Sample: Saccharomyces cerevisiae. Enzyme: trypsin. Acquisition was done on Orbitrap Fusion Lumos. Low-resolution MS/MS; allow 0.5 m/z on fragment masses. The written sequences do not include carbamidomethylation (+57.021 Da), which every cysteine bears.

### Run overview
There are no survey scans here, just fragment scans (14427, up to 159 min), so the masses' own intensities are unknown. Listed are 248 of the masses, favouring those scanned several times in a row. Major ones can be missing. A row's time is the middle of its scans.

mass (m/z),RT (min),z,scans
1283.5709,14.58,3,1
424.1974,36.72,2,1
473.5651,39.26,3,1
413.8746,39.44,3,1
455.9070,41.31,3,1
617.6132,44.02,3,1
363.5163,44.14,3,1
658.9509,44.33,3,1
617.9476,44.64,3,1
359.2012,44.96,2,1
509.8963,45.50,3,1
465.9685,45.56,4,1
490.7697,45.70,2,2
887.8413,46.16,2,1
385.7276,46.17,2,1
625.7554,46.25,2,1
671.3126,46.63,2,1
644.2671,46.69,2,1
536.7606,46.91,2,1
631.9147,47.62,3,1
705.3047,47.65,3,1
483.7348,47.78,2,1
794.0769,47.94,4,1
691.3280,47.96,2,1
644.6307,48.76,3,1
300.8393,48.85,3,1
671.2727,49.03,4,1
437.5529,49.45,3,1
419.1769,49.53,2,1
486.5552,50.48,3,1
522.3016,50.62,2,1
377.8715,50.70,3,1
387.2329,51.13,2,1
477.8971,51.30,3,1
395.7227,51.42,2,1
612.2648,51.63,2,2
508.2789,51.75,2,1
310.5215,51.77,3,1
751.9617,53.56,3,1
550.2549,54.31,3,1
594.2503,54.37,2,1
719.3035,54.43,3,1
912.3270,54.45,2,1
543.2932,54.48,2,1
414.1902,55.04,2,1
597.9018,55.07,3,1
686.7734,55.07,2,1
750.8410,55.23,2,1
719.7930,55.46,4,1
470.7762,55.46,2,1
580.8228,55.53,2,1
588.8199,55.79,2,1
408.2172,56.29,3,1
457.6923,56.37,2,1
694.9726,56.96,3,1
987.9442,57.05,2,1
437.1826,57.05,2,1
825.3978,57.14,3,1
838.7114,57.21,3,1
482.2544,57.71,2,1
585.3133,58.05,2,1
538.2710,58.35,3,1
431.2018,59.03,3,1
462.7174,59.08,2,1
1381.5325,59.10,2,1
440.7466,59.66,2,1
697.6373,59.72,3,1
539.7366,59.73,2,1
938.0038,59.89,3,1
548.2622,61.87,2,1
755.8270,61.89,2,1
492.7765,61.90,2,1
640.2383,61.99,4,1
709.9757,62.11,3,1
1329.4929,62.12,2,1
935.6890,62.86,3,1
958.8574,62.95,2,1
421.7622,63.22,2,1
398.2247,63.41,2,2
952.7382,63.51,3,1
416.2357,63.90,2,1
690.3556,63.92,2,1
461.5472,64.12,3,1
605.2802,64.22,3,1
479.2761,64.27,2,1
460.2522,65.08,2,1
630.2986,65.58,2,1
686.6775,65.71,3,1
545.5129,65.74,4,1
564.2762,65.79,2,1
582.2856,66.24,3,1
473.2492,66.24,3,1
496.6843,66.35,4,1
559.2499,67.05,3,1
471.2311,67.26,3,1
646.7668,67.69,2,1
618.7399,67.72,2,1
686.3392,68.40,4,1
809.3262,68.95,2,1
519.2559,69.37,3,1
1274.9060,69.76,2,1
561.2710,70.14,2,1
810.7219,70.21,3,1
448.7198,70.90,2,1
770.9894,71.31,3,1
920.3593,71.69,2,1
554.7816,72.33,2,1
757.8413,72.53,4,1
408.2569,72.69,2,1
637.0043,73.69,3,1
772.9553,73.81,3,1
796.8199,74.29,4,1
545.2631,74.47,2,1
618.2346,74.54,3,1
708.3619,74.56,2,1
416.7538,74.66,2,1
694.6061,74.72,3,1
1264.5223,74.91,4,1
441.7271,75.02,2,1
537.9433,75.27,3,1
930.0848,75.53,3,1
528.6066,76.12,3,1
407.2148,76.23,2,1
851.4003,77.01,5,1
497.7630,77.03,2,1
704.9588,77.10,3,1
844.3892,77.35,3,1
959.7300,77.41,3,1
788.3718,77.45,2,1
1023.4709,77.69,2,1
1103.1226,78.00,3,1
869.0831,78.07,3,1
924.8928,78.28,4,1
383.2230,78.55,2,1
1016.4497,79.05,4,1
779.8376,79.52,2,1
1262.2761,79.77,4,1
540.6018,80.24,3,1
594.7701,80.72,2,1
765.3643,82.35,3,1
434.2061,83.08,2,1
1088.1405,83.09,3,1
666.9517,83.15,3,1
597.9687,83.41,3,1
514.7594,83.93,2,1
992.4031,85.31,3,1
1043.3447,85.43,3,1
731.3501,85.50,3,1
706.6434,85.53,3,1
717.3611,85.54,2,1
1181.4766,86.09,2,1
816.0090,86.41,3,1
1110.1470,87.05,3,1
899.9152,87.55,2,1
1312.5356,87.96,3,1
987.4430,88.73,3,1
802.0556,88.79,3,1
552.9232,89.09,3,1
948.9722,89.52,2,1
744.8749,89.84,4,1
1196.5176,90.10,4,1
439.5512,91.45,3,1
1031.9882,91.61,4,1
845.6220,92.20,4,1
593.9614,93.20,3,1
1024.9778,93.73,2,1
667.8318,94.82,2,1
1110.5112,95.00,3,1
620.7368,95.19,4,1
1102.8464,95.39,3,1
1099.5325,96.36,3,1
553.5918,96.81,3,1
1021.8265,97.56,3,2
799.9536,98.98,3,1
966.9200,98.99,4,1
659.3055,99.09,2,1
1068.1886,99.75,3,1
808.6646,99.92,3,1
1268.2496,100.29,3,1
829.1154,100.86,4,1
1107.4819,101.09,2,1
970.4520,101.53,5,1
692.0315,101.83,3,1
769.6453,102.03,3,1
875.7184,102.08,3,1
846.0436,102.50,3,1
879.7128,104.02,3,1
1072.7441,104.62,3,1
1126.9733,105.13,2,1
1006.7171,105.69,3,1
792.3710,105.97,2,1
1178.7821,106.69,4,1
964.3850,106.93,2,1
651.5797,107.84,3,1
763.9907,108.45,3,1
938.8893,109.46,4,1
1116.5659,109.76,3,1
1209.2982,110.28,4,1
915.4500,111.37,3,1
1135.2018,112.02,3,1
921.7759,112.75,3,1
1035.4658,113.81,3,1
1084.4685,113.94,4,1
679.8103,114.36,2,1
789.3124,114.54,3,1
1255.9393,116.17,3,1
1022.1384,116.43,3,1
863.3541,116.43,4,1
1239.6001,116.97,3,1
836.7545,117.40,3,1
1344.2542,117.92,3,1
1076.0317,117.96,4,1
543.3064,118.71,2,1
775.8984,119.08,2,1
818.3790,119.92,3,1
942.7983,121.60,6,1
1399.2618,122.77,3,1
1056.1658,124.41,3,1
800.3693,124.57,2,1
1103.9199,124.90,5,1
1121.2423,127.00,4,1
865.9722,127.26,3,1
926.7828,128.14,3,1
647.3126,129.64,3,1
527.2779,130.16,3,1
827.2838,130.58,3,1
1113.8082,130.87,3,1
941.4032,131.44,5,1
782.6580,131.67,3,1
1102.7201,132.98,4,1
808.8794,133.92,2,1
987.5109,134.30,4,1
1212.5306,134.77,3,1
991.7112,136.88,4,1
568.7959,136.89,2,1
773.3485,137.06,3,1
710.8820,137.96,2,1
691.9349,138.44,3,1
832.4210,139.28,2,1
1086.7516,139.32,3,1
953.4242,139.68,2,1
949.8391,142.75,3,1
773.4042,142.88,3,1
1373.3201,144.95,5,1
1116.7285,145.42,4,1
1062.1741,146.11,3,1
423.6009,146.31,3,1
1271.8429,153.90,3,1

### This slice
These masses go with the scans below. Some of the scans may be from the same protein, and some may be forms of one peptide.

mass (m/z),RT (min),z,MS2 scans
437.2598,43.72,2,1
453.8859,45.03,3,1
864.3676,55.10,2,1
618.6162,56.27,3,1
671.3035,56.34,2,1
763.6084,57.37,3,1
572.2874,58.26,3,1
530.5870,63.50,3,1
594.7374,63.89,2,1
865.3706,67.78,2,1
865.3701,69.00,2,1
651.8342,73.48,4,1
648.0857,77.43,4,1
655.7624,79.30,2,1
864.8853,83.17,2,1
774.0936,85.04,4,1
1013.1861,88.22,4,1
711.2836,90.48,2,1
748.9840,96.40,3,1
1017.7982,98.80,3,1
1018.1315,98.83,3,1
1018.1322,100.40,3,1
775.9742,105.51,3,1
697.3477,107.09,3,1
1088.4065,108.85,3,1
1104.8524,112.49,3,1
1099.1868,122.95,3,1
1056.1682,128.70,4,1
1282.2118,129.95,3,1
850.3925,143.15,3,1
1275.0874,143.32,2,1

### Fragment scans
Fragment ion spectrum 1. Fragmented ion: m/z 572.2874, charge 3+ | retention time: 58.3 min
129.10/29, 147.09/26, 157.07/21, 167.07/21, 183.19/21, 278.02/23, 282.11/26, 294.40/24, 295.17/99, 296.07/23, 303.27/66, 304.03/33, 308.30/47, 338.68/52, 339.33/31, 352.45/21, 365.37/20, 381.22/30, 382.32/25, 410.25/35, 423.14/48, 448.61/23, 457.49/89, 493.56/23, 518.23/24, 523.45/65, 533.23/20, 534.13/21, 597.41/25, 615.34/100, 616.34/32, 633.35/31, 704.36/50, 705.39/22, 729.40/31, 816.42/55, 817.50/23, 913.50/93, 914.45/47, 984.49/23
Leading candidate: S[+79.9663]PQKPIAPSNPHSFK
Probability correct: 0.99
From: Osmolarity two-component system protein SSK1 (SSK1, Q07084)
Identified fragments:
y1-H2O	129.10
y1	147.09
b2-H3PO4	167.07
b3-H3PO4	295.17
y5^2	308.30
y6^2	365.37
y3	381.22
y8^2	457.49
b9^2	493.56
y4	518.23
y5-H2O	597.41
y5	615.34
y5 M+1	616.34
b6-H3PO4	633.35
y6	729.40
y7	816.42
y7 M+1	817.50
y8	913.50
y8 M+1	914.45
y9	984.49

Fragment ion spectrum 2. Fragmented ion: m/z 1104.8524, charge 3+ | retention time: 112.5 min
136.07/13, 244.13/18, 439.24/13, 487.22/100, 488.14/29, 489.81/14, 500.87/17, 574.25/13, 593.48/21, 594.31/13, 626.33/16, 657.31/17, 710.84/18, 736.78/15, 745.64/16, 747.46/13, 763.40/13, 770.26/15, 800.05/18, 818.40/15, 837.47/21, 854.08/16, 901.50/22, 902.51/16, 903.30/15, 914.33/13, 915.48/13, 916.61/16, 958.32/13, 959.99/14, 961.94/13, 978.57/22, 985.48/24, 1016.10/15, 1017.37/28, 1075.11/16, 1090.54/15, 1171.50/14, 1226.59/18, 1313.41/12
Leading candidate: GASPS[+79.9663]PIIISGSSSTSPSGPSSSSTNPM[+15.9949]GIPTNR picked at isotope +1
Probability correct: 0.15
Next best: GAS[+79.9663]PSPIIISGSSSTSPSGPSSSSTNPM[+15.9949]GIPTNR picked at isotope +1 (0.10); GASPSPIIISGSSSTSPSGPSSSST[+79.9663]NPM[+15.9949]GIPTNR picked at isotope +1 (0.05); GASPSPIIISGSSSTSPSGPSSSS[+79.9663]TNPM[+15.9949]GIPTNR picked at isotope +1 (0.05)
Positional isomers that this scan does not fully resolve.
From: Histone promoter control protein 2 (HPC2, Q01448), if the peptide is right
Identified fragments (top candidate):
y4^2	244.13
y4	487.22
y4 M+1	488.14
y6	657.31
b9-H3PO4	818.40
y8	901.50
y8 M+1	902.51
b9	916.61
b10-H2O	985.48

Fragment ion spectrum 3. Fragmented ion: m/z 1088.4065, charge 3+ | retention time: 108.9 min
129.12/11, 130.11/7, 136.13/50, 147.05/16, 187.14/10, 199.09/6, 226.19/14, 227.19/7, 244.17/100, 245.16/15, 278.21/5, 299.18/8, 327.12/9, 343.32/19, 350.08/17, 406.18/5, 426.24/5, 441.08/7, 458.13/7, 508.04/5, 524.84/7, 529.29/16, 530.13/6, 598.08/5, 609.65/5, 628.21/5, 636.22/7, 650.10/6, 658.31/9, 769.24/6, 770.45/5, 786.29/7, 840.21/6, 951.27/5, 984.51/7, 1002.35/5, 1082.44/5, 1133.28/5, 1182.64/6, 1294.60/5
Leading candidate: GEYYNQDNNDGLEEDES[+79.9663]ES[+79.9663]EQEADVPK
Probability correct: 0.40
Next best: GEYY[+79.9663]NQDNNDGLEEDESES[+79.9663]EQEADVPK (0.30); GEYY[+79.9663]NQDNNDGLEEDES[+79.9663]ESEQEADVPK (0.15)
Positional isomers that this scan does not fully resolve.
From: FK506-binding protein 4 (FPR4, Q06205)
Identified fragments (top candidate):
y1-H2O	129.12
immonium Y	136.13
y1	147.05
b2	187.14
y2-H2O	226.19
y2	244.17
y3	343.32
b3	350.08
y5	529.29
y5 M+1	530.13
y6	658.31
y7	786.29
b21-H2O^2	1294.60

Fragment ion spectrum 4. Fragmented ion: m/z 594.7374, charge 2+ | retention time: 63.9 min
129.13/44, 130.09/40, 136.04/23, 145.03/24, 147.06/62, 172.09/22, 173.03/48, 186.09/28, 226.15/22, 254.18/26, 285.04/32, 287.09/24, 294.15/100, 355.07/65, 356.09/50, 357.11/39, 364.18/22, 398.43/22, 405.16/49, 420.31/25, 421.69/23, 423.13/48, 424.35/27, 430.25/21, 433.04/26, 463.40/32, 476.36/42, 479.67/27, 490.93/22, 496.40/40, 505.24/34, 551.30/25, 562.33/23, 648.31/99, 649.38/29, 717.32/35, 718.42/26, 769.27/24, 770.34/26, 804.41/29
Leading candidate: DGNSS[+79.9663]PQEFK
Probability correct: 0.90
Next best: DGNS[+79.9663]SPQEFK (0.05)
Positional isomers that this scan does not fully resolve.
From: Osmolarity two-component system protein SSK1 (SSK1, Q07084)
Identified fragments (top candidate):
y1-H2O	129.13
a2	145.03
y1	147.06
b2	173.03
b3	287.09
y2	294.15
y3	423.13
y4	551.30
y5	648.31
y5 M+1	649.38
y6-H3PO4	717.32
y7-H3PO4	804.41

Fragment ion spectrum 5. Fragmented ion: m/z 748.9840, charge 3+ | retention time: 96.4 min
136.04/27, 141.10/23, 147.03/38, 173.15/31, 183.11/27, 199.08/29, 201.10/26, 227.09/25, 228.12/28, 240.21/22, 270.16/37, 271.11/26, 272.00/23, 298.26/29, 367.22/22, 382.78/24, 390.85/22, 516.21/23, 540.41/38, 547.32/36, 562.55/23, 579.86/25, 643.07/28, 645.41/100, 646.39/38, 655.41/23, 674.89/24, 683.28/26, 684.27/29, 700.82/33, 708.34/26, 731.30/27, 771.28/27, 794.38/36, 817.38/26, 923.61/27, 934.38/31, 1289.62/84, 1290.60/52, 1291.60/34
Leading candidate: GT[+79.9663]SDSLDSIPEEYSHGDEVK
Probability correct: 0.35
Next best: GTSDS[+79.9663]LDSIPEEYSHGDEVK (0.25); GTS[+79.9663]DSLDSIPEEYSHGDEVK (0.20); GTSDSLDS[+79.9663]IPEEYSHGDEVK (0.15)
Positional isomers that this scan does not fully resolve.
From: SIT4-associating protein SAP155 (SAP155, P43612)
Identified fragments (top candidate):
immonium Y	136.04
b2-H3PO4	141.10
y1	147.03
y2-H2O or b3-H3PO4	228.12
y5	547.32
y11^2	645.41
y6	684.27
y7	771.28
y8	934.38
y11	1289.62
y11 M+1	1290.60

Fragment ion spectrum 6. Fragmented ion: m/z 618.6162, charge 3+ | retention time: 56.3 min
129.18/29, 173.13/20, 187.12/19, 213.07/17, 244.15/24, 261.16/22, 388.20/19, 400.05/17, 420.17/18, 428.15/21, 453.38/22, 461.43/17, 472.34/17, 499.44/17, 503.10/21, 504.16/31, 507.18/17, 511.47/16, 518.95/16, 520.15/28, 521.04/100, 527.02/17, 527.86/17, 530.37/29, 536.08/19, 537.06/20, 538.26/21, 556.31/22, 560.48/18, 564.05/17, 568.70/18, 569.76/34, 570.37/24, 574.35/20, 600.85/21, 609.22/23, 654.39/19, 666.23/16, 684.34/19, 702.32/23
Leading candidate: FPNSQQPDSAGASS[+79.9663]PKR
Probability correct: 0.40
Next best: FPNS[+79.9663]QQPDSAGASSPKR (0.40)
Positional isomers that this scan does not fully resolve.
From: SRP-independent targeting protein 1 (SND1, Q04007)
Identified fragments (top candidate):
b10^2	537.06
y16^3	569.76
b5	574.35
b12^2	600.85
y5	654.39
b6-H2O or y7-H3PO4	684.34
b6	702.32

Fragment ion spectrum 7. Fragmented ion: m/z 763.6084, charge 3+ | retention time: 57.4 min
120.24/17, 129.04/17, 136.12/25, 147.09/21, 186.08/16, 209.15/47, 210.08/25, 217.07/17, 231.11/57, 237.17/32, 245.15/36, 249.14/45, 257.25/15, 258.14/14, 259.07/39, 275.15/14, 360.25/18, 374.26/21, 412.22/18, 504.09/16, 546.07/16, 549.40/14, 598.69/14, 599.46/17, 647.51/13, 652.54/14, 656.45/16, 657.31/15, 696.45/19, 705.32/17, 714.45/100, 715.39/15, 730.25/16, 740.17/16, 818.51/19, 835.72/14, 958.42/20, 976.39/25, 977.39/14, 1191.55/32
Leading candidate: EFDEDEDDGYDS[+79.9663]NEHHQK
Probability correct: 0.90
From: Inositol diphosphatase SIW14 (SIW14, P53965)
Identified fragments:
immonium F	120.24
y1-H2O	129.04
immonium Y	136.12
y1	147.09
a2	249.14
y2-H2O	257.25
b2-H2O	259.07
y2	275.15
y3	412.22
y4	549.40
y11-H3PO4^2	656.45
y11-H2O^2	696.45
y11^2	705.32
b12-H2O^2	740.17
y13-H2O^2	818.51
y14-H3PO4^2	835.72
y8-H3PO4	976.39
y8-H3PO4 M+1	977.39

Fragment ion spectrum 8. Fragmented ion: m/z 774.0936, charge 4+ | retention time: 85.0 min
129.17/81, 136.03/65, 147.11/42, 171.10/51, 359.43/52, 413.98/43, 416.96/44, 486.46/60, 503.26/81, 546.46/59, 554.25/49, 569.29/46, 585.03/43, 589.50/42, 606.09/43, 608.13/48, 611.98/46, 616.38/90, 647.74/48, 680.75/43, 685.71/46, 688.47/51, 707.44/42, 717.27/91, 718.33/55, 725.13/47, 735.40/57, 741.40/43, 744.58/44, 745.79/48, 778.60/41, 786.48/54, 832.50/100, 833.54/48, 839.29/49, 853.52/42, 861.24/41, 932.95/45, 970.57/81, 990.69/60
Leading candidate: S[+79.9663]TSSNHFTNVYVHDGDFDGTDTINNKK
Probability correct: 0.30
Next best: STSS[+79.9663]NHFTNVYVHDGDFDGTDTINNKK (0.20); STSSNHFT[+79.9663]NVYVHDGDFDGTDTINNKK (0.20); ST[+79.9663]SSNHFTNVYVHDGDFDGTDTINNKK (0.05)
Positional isomers that this scan does not fully resolve.
From: SRP-independent targeting protein 1 (SND1, Q04007), if the peptide is right
Identified fragments (top candidate):
immonium Y	136.03
y1	147.11
b2-H3PO4	171.10
y4	503.26
y5	616.38
b14-H3PO4^2	786.48
y7	832.50
y7 M+1	833.54
y15^2	839.29

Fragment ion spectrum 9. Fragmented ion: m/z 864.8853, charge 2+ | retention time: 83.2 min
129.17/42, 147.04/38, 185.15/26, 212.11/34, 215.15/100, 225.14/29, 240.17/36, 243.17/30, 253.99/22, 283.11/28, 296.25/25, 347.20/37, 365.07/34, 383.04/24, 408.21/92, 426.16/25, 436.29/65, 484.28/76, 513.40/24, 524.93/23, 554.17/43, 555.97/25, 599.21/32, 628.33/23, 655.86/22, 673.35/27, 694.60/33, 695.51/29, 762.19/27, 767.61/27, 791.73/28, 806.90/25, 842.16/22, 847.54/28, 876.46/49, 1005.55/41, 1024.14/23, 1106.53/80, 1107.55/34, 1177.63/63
Leading candidate: ELAS[+79.9663]AATENYDHSIK
Probability correct: 0.99
From: Inner nuclear membrane protein HEH2 (HEH2, Q03281)
Identified fragments:
y1-H2O	129.17
y1	147.04
a2	215.15
b2-H2O	225.14
b2	243.17
b3-H2O	296.25
y3	347.20
b4-H3PO4	383.04
y4	484.28
y9^2	554.17
y5	599.21
y6	762.19
y7	876.46
y8	1005.55
y9	1106.53
y9 M+1	1107.55
y10	1177.63

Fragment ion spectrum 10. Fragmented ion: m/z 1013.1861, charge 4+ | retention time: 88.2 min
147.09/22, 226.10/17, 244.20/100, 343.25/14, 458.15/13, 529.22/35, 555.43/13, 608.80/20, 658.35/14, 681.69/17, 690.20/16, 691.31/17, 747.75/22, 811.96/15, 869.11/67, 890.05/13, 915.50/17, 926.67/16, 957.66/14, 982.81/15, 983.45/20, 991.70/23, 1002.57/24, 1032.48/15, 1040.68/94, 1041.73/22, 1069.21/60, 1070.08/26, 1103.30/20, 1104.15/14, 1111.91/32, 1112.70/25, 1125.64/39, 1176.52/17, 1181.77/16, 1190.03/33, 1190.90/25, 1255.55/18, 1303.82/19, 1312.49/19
Leading candidate: RNPELTRGEYYNQDNNDGLEEDES[+79.9663]ESEQEADVPK
Probability correct: 0.80
Next best: RNPELTRGEYYNQDNNDGLEEDESES[+79.9663]EQEADVPK (0.15)
Positional isomers that this scan does not fully resolve.
From: FK506-binding protein 4 (FPR4, Q06205)
Identified fragments (top candidate):
y1	147.09
y2-H2O	226.10
y2	244.20
y3	343.25
y4	458.15
y5	529.22
b10^2	608.80
y6	658.35
b11^2	690.20
b12^2	747.75
b14^2	869.11
y8	915.50
y16^2	957.66
b16^2	982.81
y9	1002.57
b17^2	1040.68
b18^2	1069.21
b19^2	1125.64
b20^2	1190.03
b22^2	1312.49

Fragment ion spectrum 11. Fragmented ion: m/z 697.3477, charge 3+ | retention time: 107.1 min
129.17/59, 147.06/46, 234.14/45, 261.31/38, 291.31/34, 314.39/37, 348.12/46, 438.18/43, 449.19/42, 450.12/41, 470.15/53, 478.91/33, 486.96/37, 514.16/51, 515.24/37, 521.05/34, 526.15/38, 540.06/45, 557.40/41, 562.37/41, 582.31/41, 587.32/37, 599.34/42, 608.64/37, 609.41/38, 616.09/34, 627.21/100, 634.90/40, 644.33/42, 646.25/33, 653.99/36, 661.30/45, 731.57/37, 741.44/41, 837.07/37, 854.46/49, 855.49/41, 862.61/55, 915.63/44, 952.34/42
Leading candidate: RNSSS[+79.9663]LLNFQNSVLTSNK picked at isotope +1
Probability correct: 0.50
Next best: RNSS[+79.9663]SLLNFQNSVLTSNK picked at isotope +1 (0.25); RNS[+79.9663]SSLLNFQNSVLTSNK picked at isotope +1 (0.20)
Positional isomers that this scan does not fully resolve.
From: SRP-independent targeting protein 1 (SND1, Q04007)
Identified fragments (top candidate):
a1	129.17
y1	147.06
y3	348.12
y4	449.19
b5-H3PO4	514.16
y5	562.37
y6	661.30
b8	952.34

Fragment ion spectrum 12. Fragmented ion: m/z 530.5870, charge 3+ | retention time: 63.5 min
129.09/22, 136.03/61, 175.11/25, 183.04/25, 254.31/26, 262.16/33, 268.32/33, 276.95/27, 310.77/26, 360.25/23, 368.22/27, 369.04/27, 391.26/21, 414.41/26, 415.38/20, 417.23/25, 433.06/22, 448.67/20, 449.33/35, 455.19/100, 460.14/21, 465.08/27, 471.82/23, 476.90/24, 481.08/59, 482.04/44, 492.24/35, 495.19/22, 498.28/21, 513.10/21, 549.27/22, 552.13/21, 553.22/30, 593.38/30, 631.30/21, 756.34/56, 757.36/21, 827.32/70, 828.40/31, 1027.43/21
Leading candidate: TRS[+79.9663]QPIAYTTESR
Probability correct: 0.55
Next best: T[+79.9663]RSQPIAYTTESR (0.40)
Positional isomers that this scan does not fully resolve.
From: Protein ECM3 (ECM3, Q99252)
Identified fragments (top candidate):
immonium Y	136.03
y1	175.11
y2	262.16
b5-H3PO4^2 or b4^2	276.95
b7-H3PO4^2	369.04
y3	391.26
y7^2	414.41
b4-H3PO4	455.19
y4	492.24
p-H3PO4^3	498.28
b4	553.22
y5	593.38
y6	756.34
y6 M+1	757.36
y7	827.32
y7 M+1	828.40

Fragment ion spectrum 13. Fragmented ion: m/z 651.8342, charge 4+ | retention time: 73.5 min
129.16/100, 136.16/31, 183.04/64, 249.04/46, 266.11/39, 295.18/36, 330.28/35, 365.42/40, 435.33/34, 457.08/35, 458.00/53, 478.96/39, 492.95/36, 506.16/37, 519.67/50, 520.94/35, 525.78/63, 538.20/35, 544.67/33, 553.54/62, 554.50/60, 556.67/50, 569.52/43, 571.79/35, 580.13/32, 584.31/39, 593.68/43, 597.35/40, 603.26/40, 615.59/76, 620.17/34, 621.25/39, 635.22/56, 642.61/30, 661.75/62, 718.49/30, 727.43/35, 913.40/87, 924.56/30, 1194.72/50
Leading candidate: M[+15.9949]TDSVLVKS[+79.9663]PQKPIAPSNPHSFK
Probability correct: 0.45
Next best: M[+15.9949]TDS[+79.9663]VLVKSPQKPIAPSNPHSFK (0.45)
Positional isomers that this scan does not fully resolve.
From: Osmolarity two-component system protein SSK1 (SSK1, Q07084)
Identified fragments (top candidate):
y1-H2O	129.16
b2	249.04
y6^2	365.42
y9^2	492.95
y12^2	661.75
y19^3	718.49
y8	913.40
y11	1194.72

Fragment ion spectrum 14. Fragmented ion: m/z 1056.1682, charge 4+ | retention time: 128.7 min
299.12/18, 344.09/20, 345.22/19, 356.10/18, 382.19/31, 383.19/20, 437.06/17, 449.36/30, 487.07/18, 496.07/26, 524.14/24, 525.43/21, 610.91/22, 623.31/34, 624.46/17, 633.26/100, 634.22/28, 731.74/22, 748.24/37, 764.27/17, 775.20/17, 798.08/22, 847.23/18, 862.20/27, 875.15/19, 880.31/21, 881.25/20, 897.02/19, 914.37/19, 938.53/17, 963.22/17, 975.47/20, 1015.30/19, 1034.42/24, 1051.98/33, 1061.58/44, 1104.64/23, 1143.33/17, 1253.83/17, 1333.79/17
Leading candidate: DHEAAVAS[+79.9663]VTAADNDDPMDIDDTDADT[+79.9663]DAENLDPSSQSK
Probability correct: 0.20
Next best: DHEAAVASVT[+79.9663]AADNDDPMDIDDTDADT[+79.9663]DAENLDPSSQSK (0.20); DHEAAVAS[+79.9663]VTAADNDDPMDIDDT[+79.9663]DADTDAENLDPSSQSK (0.15); DHEAAVASVT[+79.9663]AADNDDPMDIDDT[+79.9663]DADTDAENLDPSSQSK (0.15)
Positional isomers that this scan does not fully resolve.
From: Protein phosphatase 2C homolog 2 (PTC2, P39966), if the peptide is right
Identified fragments (top candidate):
b3	382.19
y4	449.36
b5	524.14
b13-H3PO4^2	610.91
b6	623.31
b6 M+1	624.46
y6	633.26
y6 M+1	634.22
y7	748.24
b17^2	880.31
b18-H3PO4^2	897.02
y9	975.47
b11-H3PO4	1034.42
p-H2O^4	1051.98
b10	1061.58
y10	1104.64

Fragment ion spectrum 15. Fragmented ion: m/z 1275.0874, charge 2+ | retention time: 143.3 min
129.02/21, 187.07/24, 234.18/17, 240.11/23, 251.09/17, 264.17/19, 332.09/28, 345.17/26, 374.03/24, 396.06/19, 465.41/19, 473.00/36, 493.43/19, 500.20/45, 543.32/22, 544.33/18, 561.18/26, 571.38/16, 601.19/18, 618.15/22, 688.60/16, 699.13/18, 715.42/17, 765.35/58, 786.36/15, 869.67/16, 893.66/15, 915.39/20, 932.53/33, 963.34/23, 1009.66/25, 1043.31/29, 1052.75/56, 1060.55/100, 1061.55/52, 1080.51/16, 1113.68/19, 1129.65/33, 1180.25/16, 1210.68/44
Leading candidate: SVSDELDTFLSQS[+79.9663]PPTFQQQSK
Probability correct: 0.75
Next best: SVSDELDTFLS[+79.9663]QSPPTFQQQSK (0.10)
Positional isomers that this scan does not fully resolve.
From: Carbon catabolite-derepressing protein kinase (SNF1, P06782)
Identified fragments (top candidate):
y1-H2O	129.02
b2	187.07
y2	234.18
y3-NH3	345.17
b5-H2O	500.20
y5-NH3	601.19
y5	618.15
y6	765.35
y8	963.34
y9	1060.55
y9 M+1	1061.55
y10-H3PO4 or y19-H2O^2	1129.65

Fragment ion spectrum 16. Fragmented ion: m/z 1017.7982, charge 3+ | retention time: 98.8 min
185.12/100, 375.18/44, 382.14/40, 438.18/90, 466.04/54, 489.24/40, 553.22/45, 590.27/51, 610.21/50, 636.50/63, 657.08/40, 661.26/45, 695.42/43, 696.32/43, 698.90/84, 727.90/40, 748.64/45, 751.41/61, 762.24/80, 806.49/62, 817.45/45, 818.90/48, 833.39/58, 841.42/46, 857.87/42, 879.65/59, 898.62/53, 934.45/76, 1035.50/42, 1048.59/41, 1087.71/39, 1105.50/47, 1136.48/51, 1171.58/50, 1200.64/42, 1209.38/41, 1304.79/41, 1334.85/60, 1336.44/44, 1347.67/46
Leading candidate: GSPS[+79.9663]PSSNRDTLFSLSSDTTTATATNNNK
Probability correct: 0.30
Next best: GS[+79.9663]PSPSSNRDTLFSLSSDTTTATATNNNK (0.25); GSPSPS[+79.9663]SNRDTLFSLSSDTTTATATNNNK (0.10); GSPSPSS[+79.9663]NRDTLFSLSSDTTTATATNNNK (0.05)
Positional isomers that this scan does not fully resolve.
From: Uncharacterized membrane protein YCR061W (YCR061W, P25639), if the peptide is right
Identified fragments (top candidate):
y3	375.18
y4	489.24
y5	590.27
y6	661.26
y7	762.24
y8	833.39
b16^2	857.87
y9	934.45
y10	1035.50
y11	1136.48

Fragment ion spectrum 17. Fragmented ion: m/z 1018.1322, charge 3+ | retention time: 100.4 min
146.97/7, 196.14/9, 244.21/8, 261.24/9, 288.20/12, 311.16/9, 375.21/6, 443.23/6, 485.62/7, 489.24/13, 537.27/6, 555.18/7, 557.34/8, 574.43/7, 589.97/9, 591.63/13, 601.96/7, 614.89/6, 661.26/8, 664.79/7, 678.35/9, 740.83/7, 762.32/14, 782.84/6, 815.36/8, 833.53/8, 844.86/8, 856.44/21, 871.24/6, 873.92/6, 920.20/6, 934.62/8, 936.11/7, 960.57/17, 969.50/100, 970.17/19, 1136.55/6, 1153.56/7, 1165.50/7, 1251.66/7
Leading candidate: GSPS[+79.9663]PSSNRDTLFSLSSDTTTATATNNNK picked at isotope +1
Probability correct: 0.45
Next best: GS[+79.9663]PSPSSNRDTLFSLSSDTTTATATNNNK picked at isotope +1 (0.30); GSPSPSS[+79.9663]NRDTLFSLSSDTTTATATNNNK picked at isotope +1 (0.05); GSPSPS[+79.9663]SNRDTLFSLSSDTTTATATNNNK picked at isotope +1 (0.05)
Positional isomers that this scan does not fully resolve.
From: Uncharacterized membrane protein YCR061W (YCR061W, P25639)
Identified fragments (top candidate):
y1	146.97
y2-NH3	244.21
y2	261.24
b4-H3PO4	311.16
y3	375.21
y4	489.24
y5	589.97
b12-H3PO4^2	591.63
y6	661.26
b13-H3PO4^2	664.79
y7	762.32
y8-H2O	815.36
y8	833.53
y27^3	970.17
y11	1136.55
y12	1251.66

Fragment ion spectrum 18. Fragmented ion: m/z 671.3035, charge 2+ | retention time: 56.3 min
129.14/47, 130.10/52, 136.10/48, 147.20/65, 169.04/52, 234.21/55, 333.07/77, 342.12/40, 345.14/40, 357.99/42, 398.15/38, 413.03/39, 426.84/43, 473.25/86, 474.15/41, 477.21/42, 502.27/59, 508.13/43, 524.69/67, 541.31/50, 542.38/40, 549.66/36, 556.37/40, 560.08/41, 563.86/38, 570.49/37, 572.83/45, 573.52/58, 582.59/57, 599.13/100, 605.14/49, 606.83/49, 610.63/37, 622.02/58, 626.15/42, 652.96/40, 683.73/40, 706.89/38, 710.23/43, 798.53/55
Leading candidate: ANM[+15.9949]LAQGS[+79.9663]PAASK
Probability correct: 0.99
From: Carbon catabolite-derepressing protein kinase (SNF1, P06782)
Identified fragments:
y1-H2O	129.14
y1	147.20
y2	234.21
b3	333.07
y5	473.25
p-H3PO4^2	622.02

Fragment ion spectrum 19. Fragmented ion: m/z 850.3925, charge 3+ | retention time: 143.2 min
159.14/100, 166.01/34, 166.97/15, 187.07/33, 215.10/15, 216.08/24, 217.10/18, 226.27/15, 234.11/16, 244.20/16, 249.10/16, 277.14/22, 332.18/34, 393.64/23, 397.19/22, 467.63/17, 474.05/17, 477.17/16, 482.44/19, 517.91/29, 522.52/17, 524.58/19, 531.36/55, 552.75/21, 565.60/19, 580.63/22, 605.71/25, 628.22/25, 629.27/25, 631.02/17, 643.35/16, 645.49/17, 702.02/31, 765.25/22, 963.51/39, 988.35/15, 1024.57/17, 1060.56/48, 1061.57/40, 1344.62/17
Leading candidate: SVSDELDTFLSQS[+79.9663]PPTFQQQSK
Probability correct: 0.85
From: Carbon catabolite-derepressing protein kinase (SNF1, P06782)
Identified fragments:
a2	159.14
b2	187.07
y2-H2O	216.08
y2	234.11
y8^2	482.44
y11-H3PO4^2	629.27
b6	631.02
y6	765.25
y8	963.51
y9	1060.56
y9 M+1	1061.57
y12-H3PO4	1344.62

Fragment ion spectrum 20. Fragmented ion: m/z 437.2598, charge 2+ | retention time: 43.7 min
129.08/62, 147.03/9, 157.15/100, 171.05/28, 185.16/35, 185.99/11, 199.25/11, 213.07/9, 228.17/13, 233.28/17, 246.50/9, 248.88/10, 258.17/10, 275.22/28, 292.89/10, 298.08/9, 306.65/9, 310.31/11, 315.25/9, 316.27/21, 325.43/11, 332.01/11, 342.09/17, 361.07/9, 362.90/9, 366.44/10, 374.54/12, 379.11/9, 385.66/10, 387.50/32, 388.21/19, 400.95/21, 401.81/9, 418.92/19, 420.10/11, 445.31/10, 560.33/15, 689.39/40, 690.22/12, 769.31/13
Leading candidate: AIEDAVKK
Probability correct: 0.99
From: 3-isopropylmalate dehydrogenase (LEU2, P04173)
Identified fragments:
y1-H2O	129.08
y1	147.03
a2	157.15
b2	185.16
y2-NH3	258.17
y2	275.22
y4	445.31
y5	560.33
y6	689.39
y6 M+1	690.22

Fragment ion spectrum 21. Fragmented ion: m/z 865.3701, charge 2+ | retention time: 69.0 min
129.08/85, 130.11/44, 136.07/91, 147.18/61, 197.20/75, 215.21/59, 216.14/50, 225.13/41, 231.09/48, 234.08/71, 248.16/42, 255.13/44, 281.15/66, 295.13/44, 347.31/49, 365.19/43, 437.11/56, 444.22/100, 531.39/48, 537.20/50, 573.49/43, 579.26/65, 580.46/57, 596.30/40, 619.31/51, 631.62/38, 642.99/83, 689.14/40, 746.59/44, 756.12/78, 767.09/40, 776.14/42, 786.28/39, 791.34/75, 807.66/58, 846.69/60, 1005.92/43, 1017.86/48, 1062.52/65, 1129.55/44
Leading candidate: ELGTANGTGHS[+79.9663]T[+79.9663]PLSK
Probability correct: 0.40
Next best: ELGTANGT[+79.9663]GHST[+79.9663]PLSK (0.20); ELGT[+79.9663]ANGTGHST[+79.9663]PLSK (0.10); ELGTANGT[+79.9663]GHS[+79.9663]TPLSK (0.05)
Positional isomers that this scan does not fully resolve.
From: Inner nuclear membrane protein SRC1 (SRC1, Q03707), if the peptide is right
Identified fragments (top candidate):
y1-H2O	129.08
y1	147.18
a2	215.21
b2-H2O	225.13
y2	234.08
y3	347.31
y4	444.22

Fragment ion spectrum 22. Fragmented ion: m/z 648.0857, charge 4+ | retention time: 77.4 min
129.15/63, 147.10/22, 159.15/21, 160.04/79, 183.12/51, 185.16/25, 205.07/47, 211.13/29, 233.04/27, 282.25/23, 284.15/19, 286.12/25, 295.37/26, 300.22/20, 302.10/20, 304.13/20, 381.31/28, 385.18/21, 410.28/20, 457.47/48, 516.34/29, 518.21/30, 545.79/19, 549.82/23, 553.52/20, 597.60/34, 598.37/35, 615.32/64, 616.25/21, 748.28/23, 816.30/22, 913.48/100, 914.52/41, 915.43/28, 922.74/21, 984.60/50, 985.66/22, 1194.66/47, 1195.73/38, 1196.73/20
Leading candidate: MTDSVLVKS[+79.9663]PQKPIAPSNPHSFK picked at isotope +1
Probability correct: 0.75
Next best: MTDS[+79.9663]VLVKSPQKPIAPSNPHSFK picked at isotope +1 (0.20)
Positional isomers that this scan does not fully resolve.
From: Osmolarity two-component system protein SSK1 (SSK1, Q07084)
Identified fragments (top candidate):
y1-H2O	129.15
y1	147.10
a2	205.07
b2	233.04
y3	381.31
y8^2	457.47
b5-H2O	516.34
y4	518.21
y11^2	597.60
y5	615.32
y5 M+1	616.25
y7	816.30
y8	913.48
y8 M+1	914.52
y9	984.60
y9 M+1	985.66
y11	1194.66
y11 M+1	1195.73

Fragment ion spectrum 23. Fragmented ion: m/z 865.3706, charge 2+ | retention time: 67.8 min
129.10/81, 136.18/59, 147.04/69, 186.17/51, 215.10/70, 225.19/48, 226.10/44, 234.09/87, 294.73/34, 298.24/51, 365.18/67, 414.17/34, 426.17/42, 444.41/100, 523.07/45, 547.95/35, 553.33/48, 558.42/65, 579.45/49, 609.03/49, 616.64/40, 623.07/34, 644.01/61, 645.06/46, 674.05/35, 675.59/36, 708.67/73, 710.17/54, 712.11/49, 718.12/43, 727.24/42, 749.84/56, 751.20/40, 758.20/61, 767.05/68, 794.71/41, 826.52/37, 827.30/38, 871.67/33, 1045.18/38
Leading candidate: ELGTANGT[+79.9663]GHST[+79.9663]PLSK
Probability correct: 0.25
Next best: ELGTANGTGHS[+79.9663]T[+79.9663]PLSK (0.20); ELGT[+79.9663]ANGTGHST[+79.9663]PLSK (0.20); ELGTANGT[+79.9663]GHS[+79.9663]TPLSK (0.05)
Positional isomers that this scan does not fully resolve.
From: Inner nuclear membrane protein SRC1 (SRC1, Q03707), if the peptide is right
Identified fragments (top candidate):
y1-H2O	129.10
y1	147.04
a2	215.10
y2	234.09
y4	444.41
y6	712.11

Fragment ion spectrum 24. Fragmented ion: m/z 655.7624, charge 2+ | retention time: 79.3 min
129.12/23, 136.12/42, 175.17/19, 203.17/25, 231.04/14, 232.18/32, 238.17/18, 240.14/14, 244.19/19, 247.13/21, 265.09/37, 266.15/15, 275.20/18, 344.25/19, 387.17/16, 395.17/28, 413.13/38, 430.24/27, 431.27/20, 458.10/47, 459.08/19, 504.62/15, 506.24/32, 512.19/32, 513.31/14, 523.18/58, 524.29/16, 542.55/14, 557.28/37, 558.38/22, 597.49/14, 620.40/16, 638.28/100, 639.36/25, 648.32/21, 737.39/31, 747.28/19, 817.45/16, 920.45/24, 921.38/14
Leading candidate: EYS[+79.9663]NVDQYGR
Probability correct: 0.98
From: Protein ECM3 (ECM3, Q99252)
Identified fragments:
immonium Y	136.12
y1	175.17
y2	232.18
a2	265.09
b2-H2O	275.20
y3	395.17
y4-NH3	506.24
y4	523.18
y4 M+1	524.29
y5	638.28
y5 M+1	639.36
y6	737.39
y8-H3PO4	920.45
y8-H3PO4 M+1	921.38

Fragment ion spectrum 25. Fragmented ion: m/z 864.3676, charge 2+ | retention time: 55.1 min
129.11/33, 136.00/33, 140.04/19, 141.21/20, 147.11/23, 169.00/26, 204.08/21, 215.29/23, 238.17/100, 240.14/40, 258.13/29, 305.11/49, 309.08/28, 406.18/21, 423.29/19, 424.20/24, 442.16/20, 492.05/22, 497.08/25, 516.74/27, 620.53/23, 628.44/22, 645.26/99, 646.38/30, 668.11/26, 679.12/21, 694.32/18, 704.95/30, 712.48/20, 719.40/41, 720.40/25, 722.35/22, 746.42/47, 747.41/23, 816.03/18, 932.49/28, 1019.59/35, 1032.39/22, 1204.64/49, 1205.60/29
Leading candidate: STS[+79.9663]PAANSADTPNETGK
Probability correct: 0.65
Next best: S[+79.9663]TSPAANSADTPNETGK (0.20); ST[+79.9663]SPAANSADTPNETGK (0.15)
Positional isomers that this scan does not fully resolve.
From: Actin-related protein 4 (ARP4, P80428)
Identified fragments (top candidate):
y1-H2O	129.11
y1	147.11
y2	204.08
b3-H3PO4	258.13
y3	305.11
y6-NH3	628.44
y6	645.26
y6 M+1	646.38
y7	746.42
y7 M+1	747.41
y9	932.49
y10	1019.59
y12	1204.64
y12 M+1	1205.60

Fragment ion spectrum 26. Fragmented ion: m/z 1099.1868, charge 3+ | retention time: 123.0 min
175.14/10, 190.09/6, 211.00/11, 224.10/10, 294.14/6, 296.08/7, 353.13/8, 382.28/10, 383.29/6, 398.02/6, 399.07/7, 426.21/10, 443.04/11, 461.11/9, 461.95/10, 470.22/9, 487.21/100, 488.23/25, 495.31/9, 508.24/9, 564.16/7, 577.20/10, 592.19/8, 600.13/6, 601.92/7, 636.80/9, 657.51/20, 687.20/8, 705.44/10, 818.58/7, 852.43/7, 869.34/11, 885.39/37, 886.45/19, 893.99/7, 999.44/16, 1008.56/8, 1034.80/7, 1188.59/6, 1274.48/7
Leading candidate: GAS[+79.9663]PSPIIISGSSSTSPSGPSSSSTNPMGIPTNR
Probability correct: 0.55
Next best: GASPS[+79.9663]PIIISGSSSTSPSGPSSSSTNPMGIPTNR (0.20); GASPSPIIISGSSSTS[+79.9663]PSGPSSSSTNPMGIPTNR (0.05)
Positional isomers that this scan does not fully resolve.
From: Histone promoter control protein 2 (HPC2, Q01448), if the peptide is right
Identified fragments (top candidate):
y1	175.14
b3	296.08
b8-H3PO4^2	353.13
b5-H3PO4	382.28
y4-NH3	470.22
y4	487.21
y4 M+1	488.23
b6	577.20
b7-H3PO4	592.19
y6	657.51
b8-H3PO4	705.44
b9-H3PO4	818.58
y8	885.39
y8 M+1	886.45
y18^2	893.99
y9	999.44
y12	1274.48

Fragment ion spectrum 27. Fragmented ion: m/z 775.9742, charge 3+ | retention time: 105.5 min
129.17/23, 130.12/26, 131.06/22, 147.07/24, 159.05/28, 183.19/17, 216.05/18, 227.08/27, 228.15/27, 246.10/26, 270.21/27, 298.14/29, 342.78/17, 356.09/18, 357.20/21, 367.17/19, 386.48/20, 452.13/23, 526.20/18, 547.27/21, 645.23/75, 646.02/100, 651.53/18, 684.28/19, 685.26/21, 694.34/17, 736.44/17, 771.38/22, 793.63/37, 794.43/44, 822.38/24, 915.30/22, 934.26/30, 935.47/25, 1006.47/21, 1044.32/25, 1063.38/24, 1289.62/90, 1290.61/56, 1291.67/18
Leading candidate: GTS[+79.9663]DSLDS[+79.9663]IPEEYSHGDEVK picked at isotope +1
Probability correct: 0.50
Next best: GTSDS[+79.9663]LDS[+79.9663]IPEEYSHGDEVK picked at isotope +1 (0.40); GT[+79.9663]SDSLDS[+79.9663]IPEEYSHGDEVK picked at isotope +1 (0.05)
Positional isomers that this scan does not fully resolve.
From: SIT4-associating protein SAP155 (SAP155, P43612)
Identified fragments (top candidate):
y1-H2O	129.17
y1-NH3	130.12
y1	147.07
b2	159.05
y2	246.10
a3	298.14
y6^2	342.78
y3-H2O	357.20
y5	547.27
y11^2	645.23
y6	684.28
y13-H3PO4^2	736.44
y7	771.38
y14-H3PO4^2	793.63
y9	1063.38
y11	1289.62
y11 M+1	1290.61

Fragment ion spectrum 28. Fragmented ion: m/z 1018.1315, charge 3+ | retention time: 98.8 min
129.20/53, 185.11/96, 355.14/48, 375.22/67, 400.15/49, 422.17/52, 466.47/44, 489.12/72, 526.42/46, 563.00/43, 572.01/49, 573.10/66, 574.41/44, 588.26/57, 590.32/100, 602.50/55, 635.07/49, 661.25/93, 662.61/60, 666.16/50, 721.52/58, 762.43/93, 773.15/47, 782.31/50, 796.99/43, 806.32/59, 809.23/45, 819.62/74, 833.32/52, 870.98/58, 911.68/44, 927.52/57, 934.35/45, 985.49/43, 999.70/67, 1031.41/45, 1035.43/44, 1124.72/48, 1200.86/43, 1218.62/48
Leading candidate: GSPS[+79.9663]PSSNRDTLFSLSSDTTTATATNNNK picked at isotope +1
Probability correct: 0.25
Next best: GS[+79.9663]PSPSSNRDTLFSLSSDTTTATATNNNK picked at isotope +1 (0.15); GSPSPSSNRDT[+79.9663]LFSLSSDTTTATATNNNK picked at isotope +1 (0.10); GSPSPSSNRDTLFS[+79.9663]LSSDTTTATATNNNK picked at isotope +1 (0.10)
Positional isomers that this scan does not fully resolve.
From: Uncharacterized membrane protein YCR061W (YCR061W, P25639), if the peptide is right
Identified fragments (top candidate):
y3	375.22
y4	489.12
y5	590.32
y6	661.25
y7	762.43
y8	833.32
y9	934.35
p-H3PO4^3	985.49
y10	1035.43

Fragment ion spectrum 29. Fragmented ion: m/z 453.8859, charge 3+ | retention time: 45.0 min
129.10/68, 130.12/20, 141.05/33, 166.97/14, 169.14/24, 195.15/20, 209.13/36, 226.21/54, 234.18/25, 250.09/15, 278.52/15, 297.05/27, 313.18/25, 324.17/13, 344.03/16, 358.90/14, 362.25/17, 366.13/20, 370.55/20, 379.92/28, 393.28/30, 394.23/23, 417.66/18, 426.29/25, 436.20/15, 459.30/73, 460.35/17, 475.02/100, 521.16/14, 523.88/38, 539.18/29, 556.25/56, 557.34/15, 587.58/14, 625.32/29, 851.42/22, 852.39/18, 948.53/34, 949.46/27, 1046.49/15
Leading candidate: ANKPPES[+79.9663]PPQSK
Probability correct: 0.99
From: Inner nuclear membrane protein HEH2 (HEH2, Q03281)
Identified fragments:
y1-H2O	129.10
b2-NH3	169.14
y2	234.18
y6-H3PO4^2	313.18
y3 or y6^2	362.25
b4-H2O	393.28
y7-H2O^2	417.66
y8-H3PO4^2	426.29
y4	459.30
y4 M+1	460.35
y9-H3PO4^2 or y8^2	475.02
y9^2	523.88
y5-NH3 or y10-H3PO4^2	539.18
y5	556.25
y5 M+1	557.34
y6-H3PO4	625.32
y8-H3PO4	851.42
y9-H3PO4	948.53
y9	1046.49

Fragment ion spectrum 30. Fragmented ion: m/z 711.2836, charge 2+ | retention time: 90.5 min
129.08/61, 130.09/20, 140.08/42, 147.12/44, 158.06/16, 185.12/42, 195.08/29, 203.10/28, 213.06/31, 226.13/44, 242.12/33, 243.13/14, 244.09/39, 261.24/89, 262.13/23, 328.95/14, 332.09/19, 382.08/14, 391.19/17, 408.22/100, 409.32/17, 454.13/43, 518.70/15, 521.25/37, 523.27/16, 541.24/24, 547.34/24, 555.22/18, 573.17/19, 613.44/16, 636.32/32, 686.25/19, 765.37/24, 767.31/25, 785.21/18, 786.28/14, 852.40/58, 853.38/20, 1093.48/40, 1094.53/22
Leading candidate: ETGS[+79.9663]DSEDLFNK
Probability correct: 0.95
From: Histone promoter control protein 2 (HPC2, Q01448)
Identified fragments:
y1-H2O	129.08
y1	147.12
a2	203.10
b2-H2O	213.06
y2-NH3	244.09
y2	261.24
y3-NH3	391.19
y3	408.22
y3 M+1	409.32
y9-H3PO4^2	518.70
y4	521.25
y10-H3PO4^2	547.34
y5	636.32
y6	765.37
y7	852.40
y7 M+1	853.38
y10-H3PO4	1093.48
y10-H3PO4 M+1	1094.53

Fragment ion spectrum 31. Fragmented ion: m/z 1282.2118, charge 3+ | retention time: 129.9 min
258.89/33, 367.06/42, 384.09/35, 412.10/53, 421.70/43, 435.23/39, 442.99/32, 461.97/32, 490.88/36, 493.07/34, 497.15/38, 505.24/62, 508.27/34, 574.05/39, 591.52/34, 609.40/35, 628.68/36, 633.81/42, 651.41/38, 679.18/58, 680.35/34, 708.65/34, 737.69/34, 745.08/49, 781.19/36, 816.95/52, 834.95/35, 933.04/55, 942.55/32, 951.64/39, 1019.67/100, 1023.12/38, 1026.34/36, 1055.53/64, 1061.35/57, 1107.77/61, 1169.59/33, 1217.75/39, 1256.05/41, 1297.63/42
Leading candidate: unassigned

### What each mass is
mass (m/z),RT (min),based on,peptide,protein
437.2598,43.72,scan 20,AIEDAVKK,LEU2
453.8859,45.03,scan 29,ANKPPES[+79.9663]PPQSK,HEH2
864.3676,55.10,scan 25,STS[+79.9663]PAANSADTPNETGK (site uncertain),ARP4
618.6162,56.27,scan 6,FPNSQQPDSAGASS[+79.9663]PKR (site uncertain),SND1
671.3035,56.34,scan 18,ANM[+15.9949]LAQGS[+79.9663]PAASK,SNF1
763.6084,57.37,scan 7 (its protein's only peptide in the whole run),EFDEDEDDGYDS[+79.9663]NEHHQK,SIW14 (rests on one peptide)
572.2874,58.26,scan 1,S[+79.9663]PQKPIAPSNPHSFK,SSK1
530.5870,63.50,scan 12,TRS[+79.9663]QPIAYTTESR (site uncertain),ECM3
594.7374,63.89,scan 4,DGNSS[+79.9663]PQEFK (site uncertain),SSK1
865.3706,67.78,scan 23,ELGTANGT[+79.9663]GHST[+79.9663]PLSK (only a guess),"SRC1, if the peptide is right"
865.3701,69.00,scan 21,ELGTANGTGHS[+79.9663]T[+79.9663]PLSK (only a guess),"SRC1, if the peptide is right"
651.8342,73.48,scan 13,M[+15.9949]TDSVLVKS[+79.9663]PQKPIAPSNPHSFK (site uncertain),SSK1
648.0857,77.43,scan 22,MTDSVLVKS[+79.9663]PQKPIAPSNPHSFK picked at isotope +1 (site uncertain),SSK1
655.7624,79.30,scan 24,EYS[+79.9663]NVDQYGR,ECM3
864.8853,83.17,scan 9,ELAS[+79.9663]AATENYDHSIK,HEH2
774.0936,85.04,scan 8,S[+79.9663]TSSNHFTNVYVHDGDFDGTDTINNKK (only a guess),"SND1, if the peptide is right"
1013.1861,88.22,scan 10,RNPELTRGEYYNQDNNDGLEEDES[+79.9663]ESEQEADVPK (site uncertain),FPR4
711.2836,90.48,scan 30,ETGS[+79.9663]DSEDLFNK,HPC2
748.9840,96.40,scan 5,GT[+79.9663]SDSLDSIPEEYSHGDEVK (site uncertain),SAP155
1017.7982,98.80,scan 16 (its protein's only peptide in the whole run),GSPS[+79.9663]PSSNRDTLFSLSSDTTTATATNNNK (only a guess),"YCR061W, if the peptide is right (rests on one peptide)"
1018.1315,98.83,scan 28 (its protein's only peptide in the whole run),GSPS[+79.9663]PSSNRDTLFSLSSDTTTATATNNNK picked at isotope +1 (only a guess),"YCR061W, if the peptide is right (rests on one peptide)"
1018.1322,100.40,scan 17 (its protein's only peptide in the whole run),GSPS[+79.9663]PSSNRDTLFSLSSDTTTATATNNNK picked at isotope +1 (site uncertain),YCR061W (rests on one peptide)
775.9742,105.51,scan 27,GTS[+79.9663]DSLDS[+79.9663]IPEEYSHGDEVK picked at isotope +1 (site uncertain),SAP155
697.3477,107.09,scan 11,RNSSS[+79.9663]LLNFQNSVLTSNK picked at isotope +1 (site uncertain),SND1
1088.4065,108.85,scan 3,GEYYNQDNNDGLEEDES[+79.9663]ES[+79.9663]EQEADVPK (site uncertain),FPR4
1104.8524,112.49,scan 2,GASPS[+79.9663]PIIISGSSSTSPSGPSSSSTNPM[+15.9949]GIPTNR picked at isotope +1 (only a guess),"HPC2, if the peptide is right"
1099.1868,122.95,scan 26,GAS[+79.9663]PSPIIISGSSSTSPSGPSSSSTNPMGIPTNR (uncertain),"HPC2, if the peptide is right"
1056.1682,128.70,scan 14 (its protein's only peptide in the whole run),DHEAAVAS[+79.9663]VTAADNDDPMDIDDTDADT[+79.9663]DAENLDPSSQSK (only a guess),"PTC2, if the peptide is right (rests on one peptide)"
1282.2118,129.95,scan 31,unknown,-
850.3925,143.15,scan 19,SVSDELDTFLSQS[+79.9663]PPTFQQQSK,SNF1
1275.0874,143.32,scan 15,SVSDELDTFLSQS[+79.9663]PPTFQQQSK (site uncertain),SNF1

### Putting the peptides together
- Scans 1, 4, 13 and 22: 3 peptides of Osmolarity two-component system protein SSK1 (SSK1, Q07084). These scans cover residues 347-356 and 665-687 of its 712 residues.
- Scans 3 and 10: 2 peptides of FK506-binding protein 4 (FPR4, Q06205). These scans cover residues 57-90 of its 392 residues.
- Scans 6 and 11: 2 peptides of SRP-independent targeting protein 1 (SND1, Q04007). These scans cover residues 307-324 and 556-572 of its 877 residues. Scan 8 may belong here too.
- Scans 9 and 29: 2 peptides of Inner nuclear membrane protein HEH2 (HEH2, Q03281). These scans cover residues 135-146 and 202-216 of its 663 residues.
- Scans 12 and 24: 2 peptides of Protein ECM3 (ECM3, Q99252). These scans cover residues 289-301 and 336-345 of its 613 residues.
- Scans 15, 18 and 19: 2 peptides of Carbon catabolite-derepressing protein kinase (SNF1, P06782). These scans cover residues 401-422 and 480-492 of its 633 residues.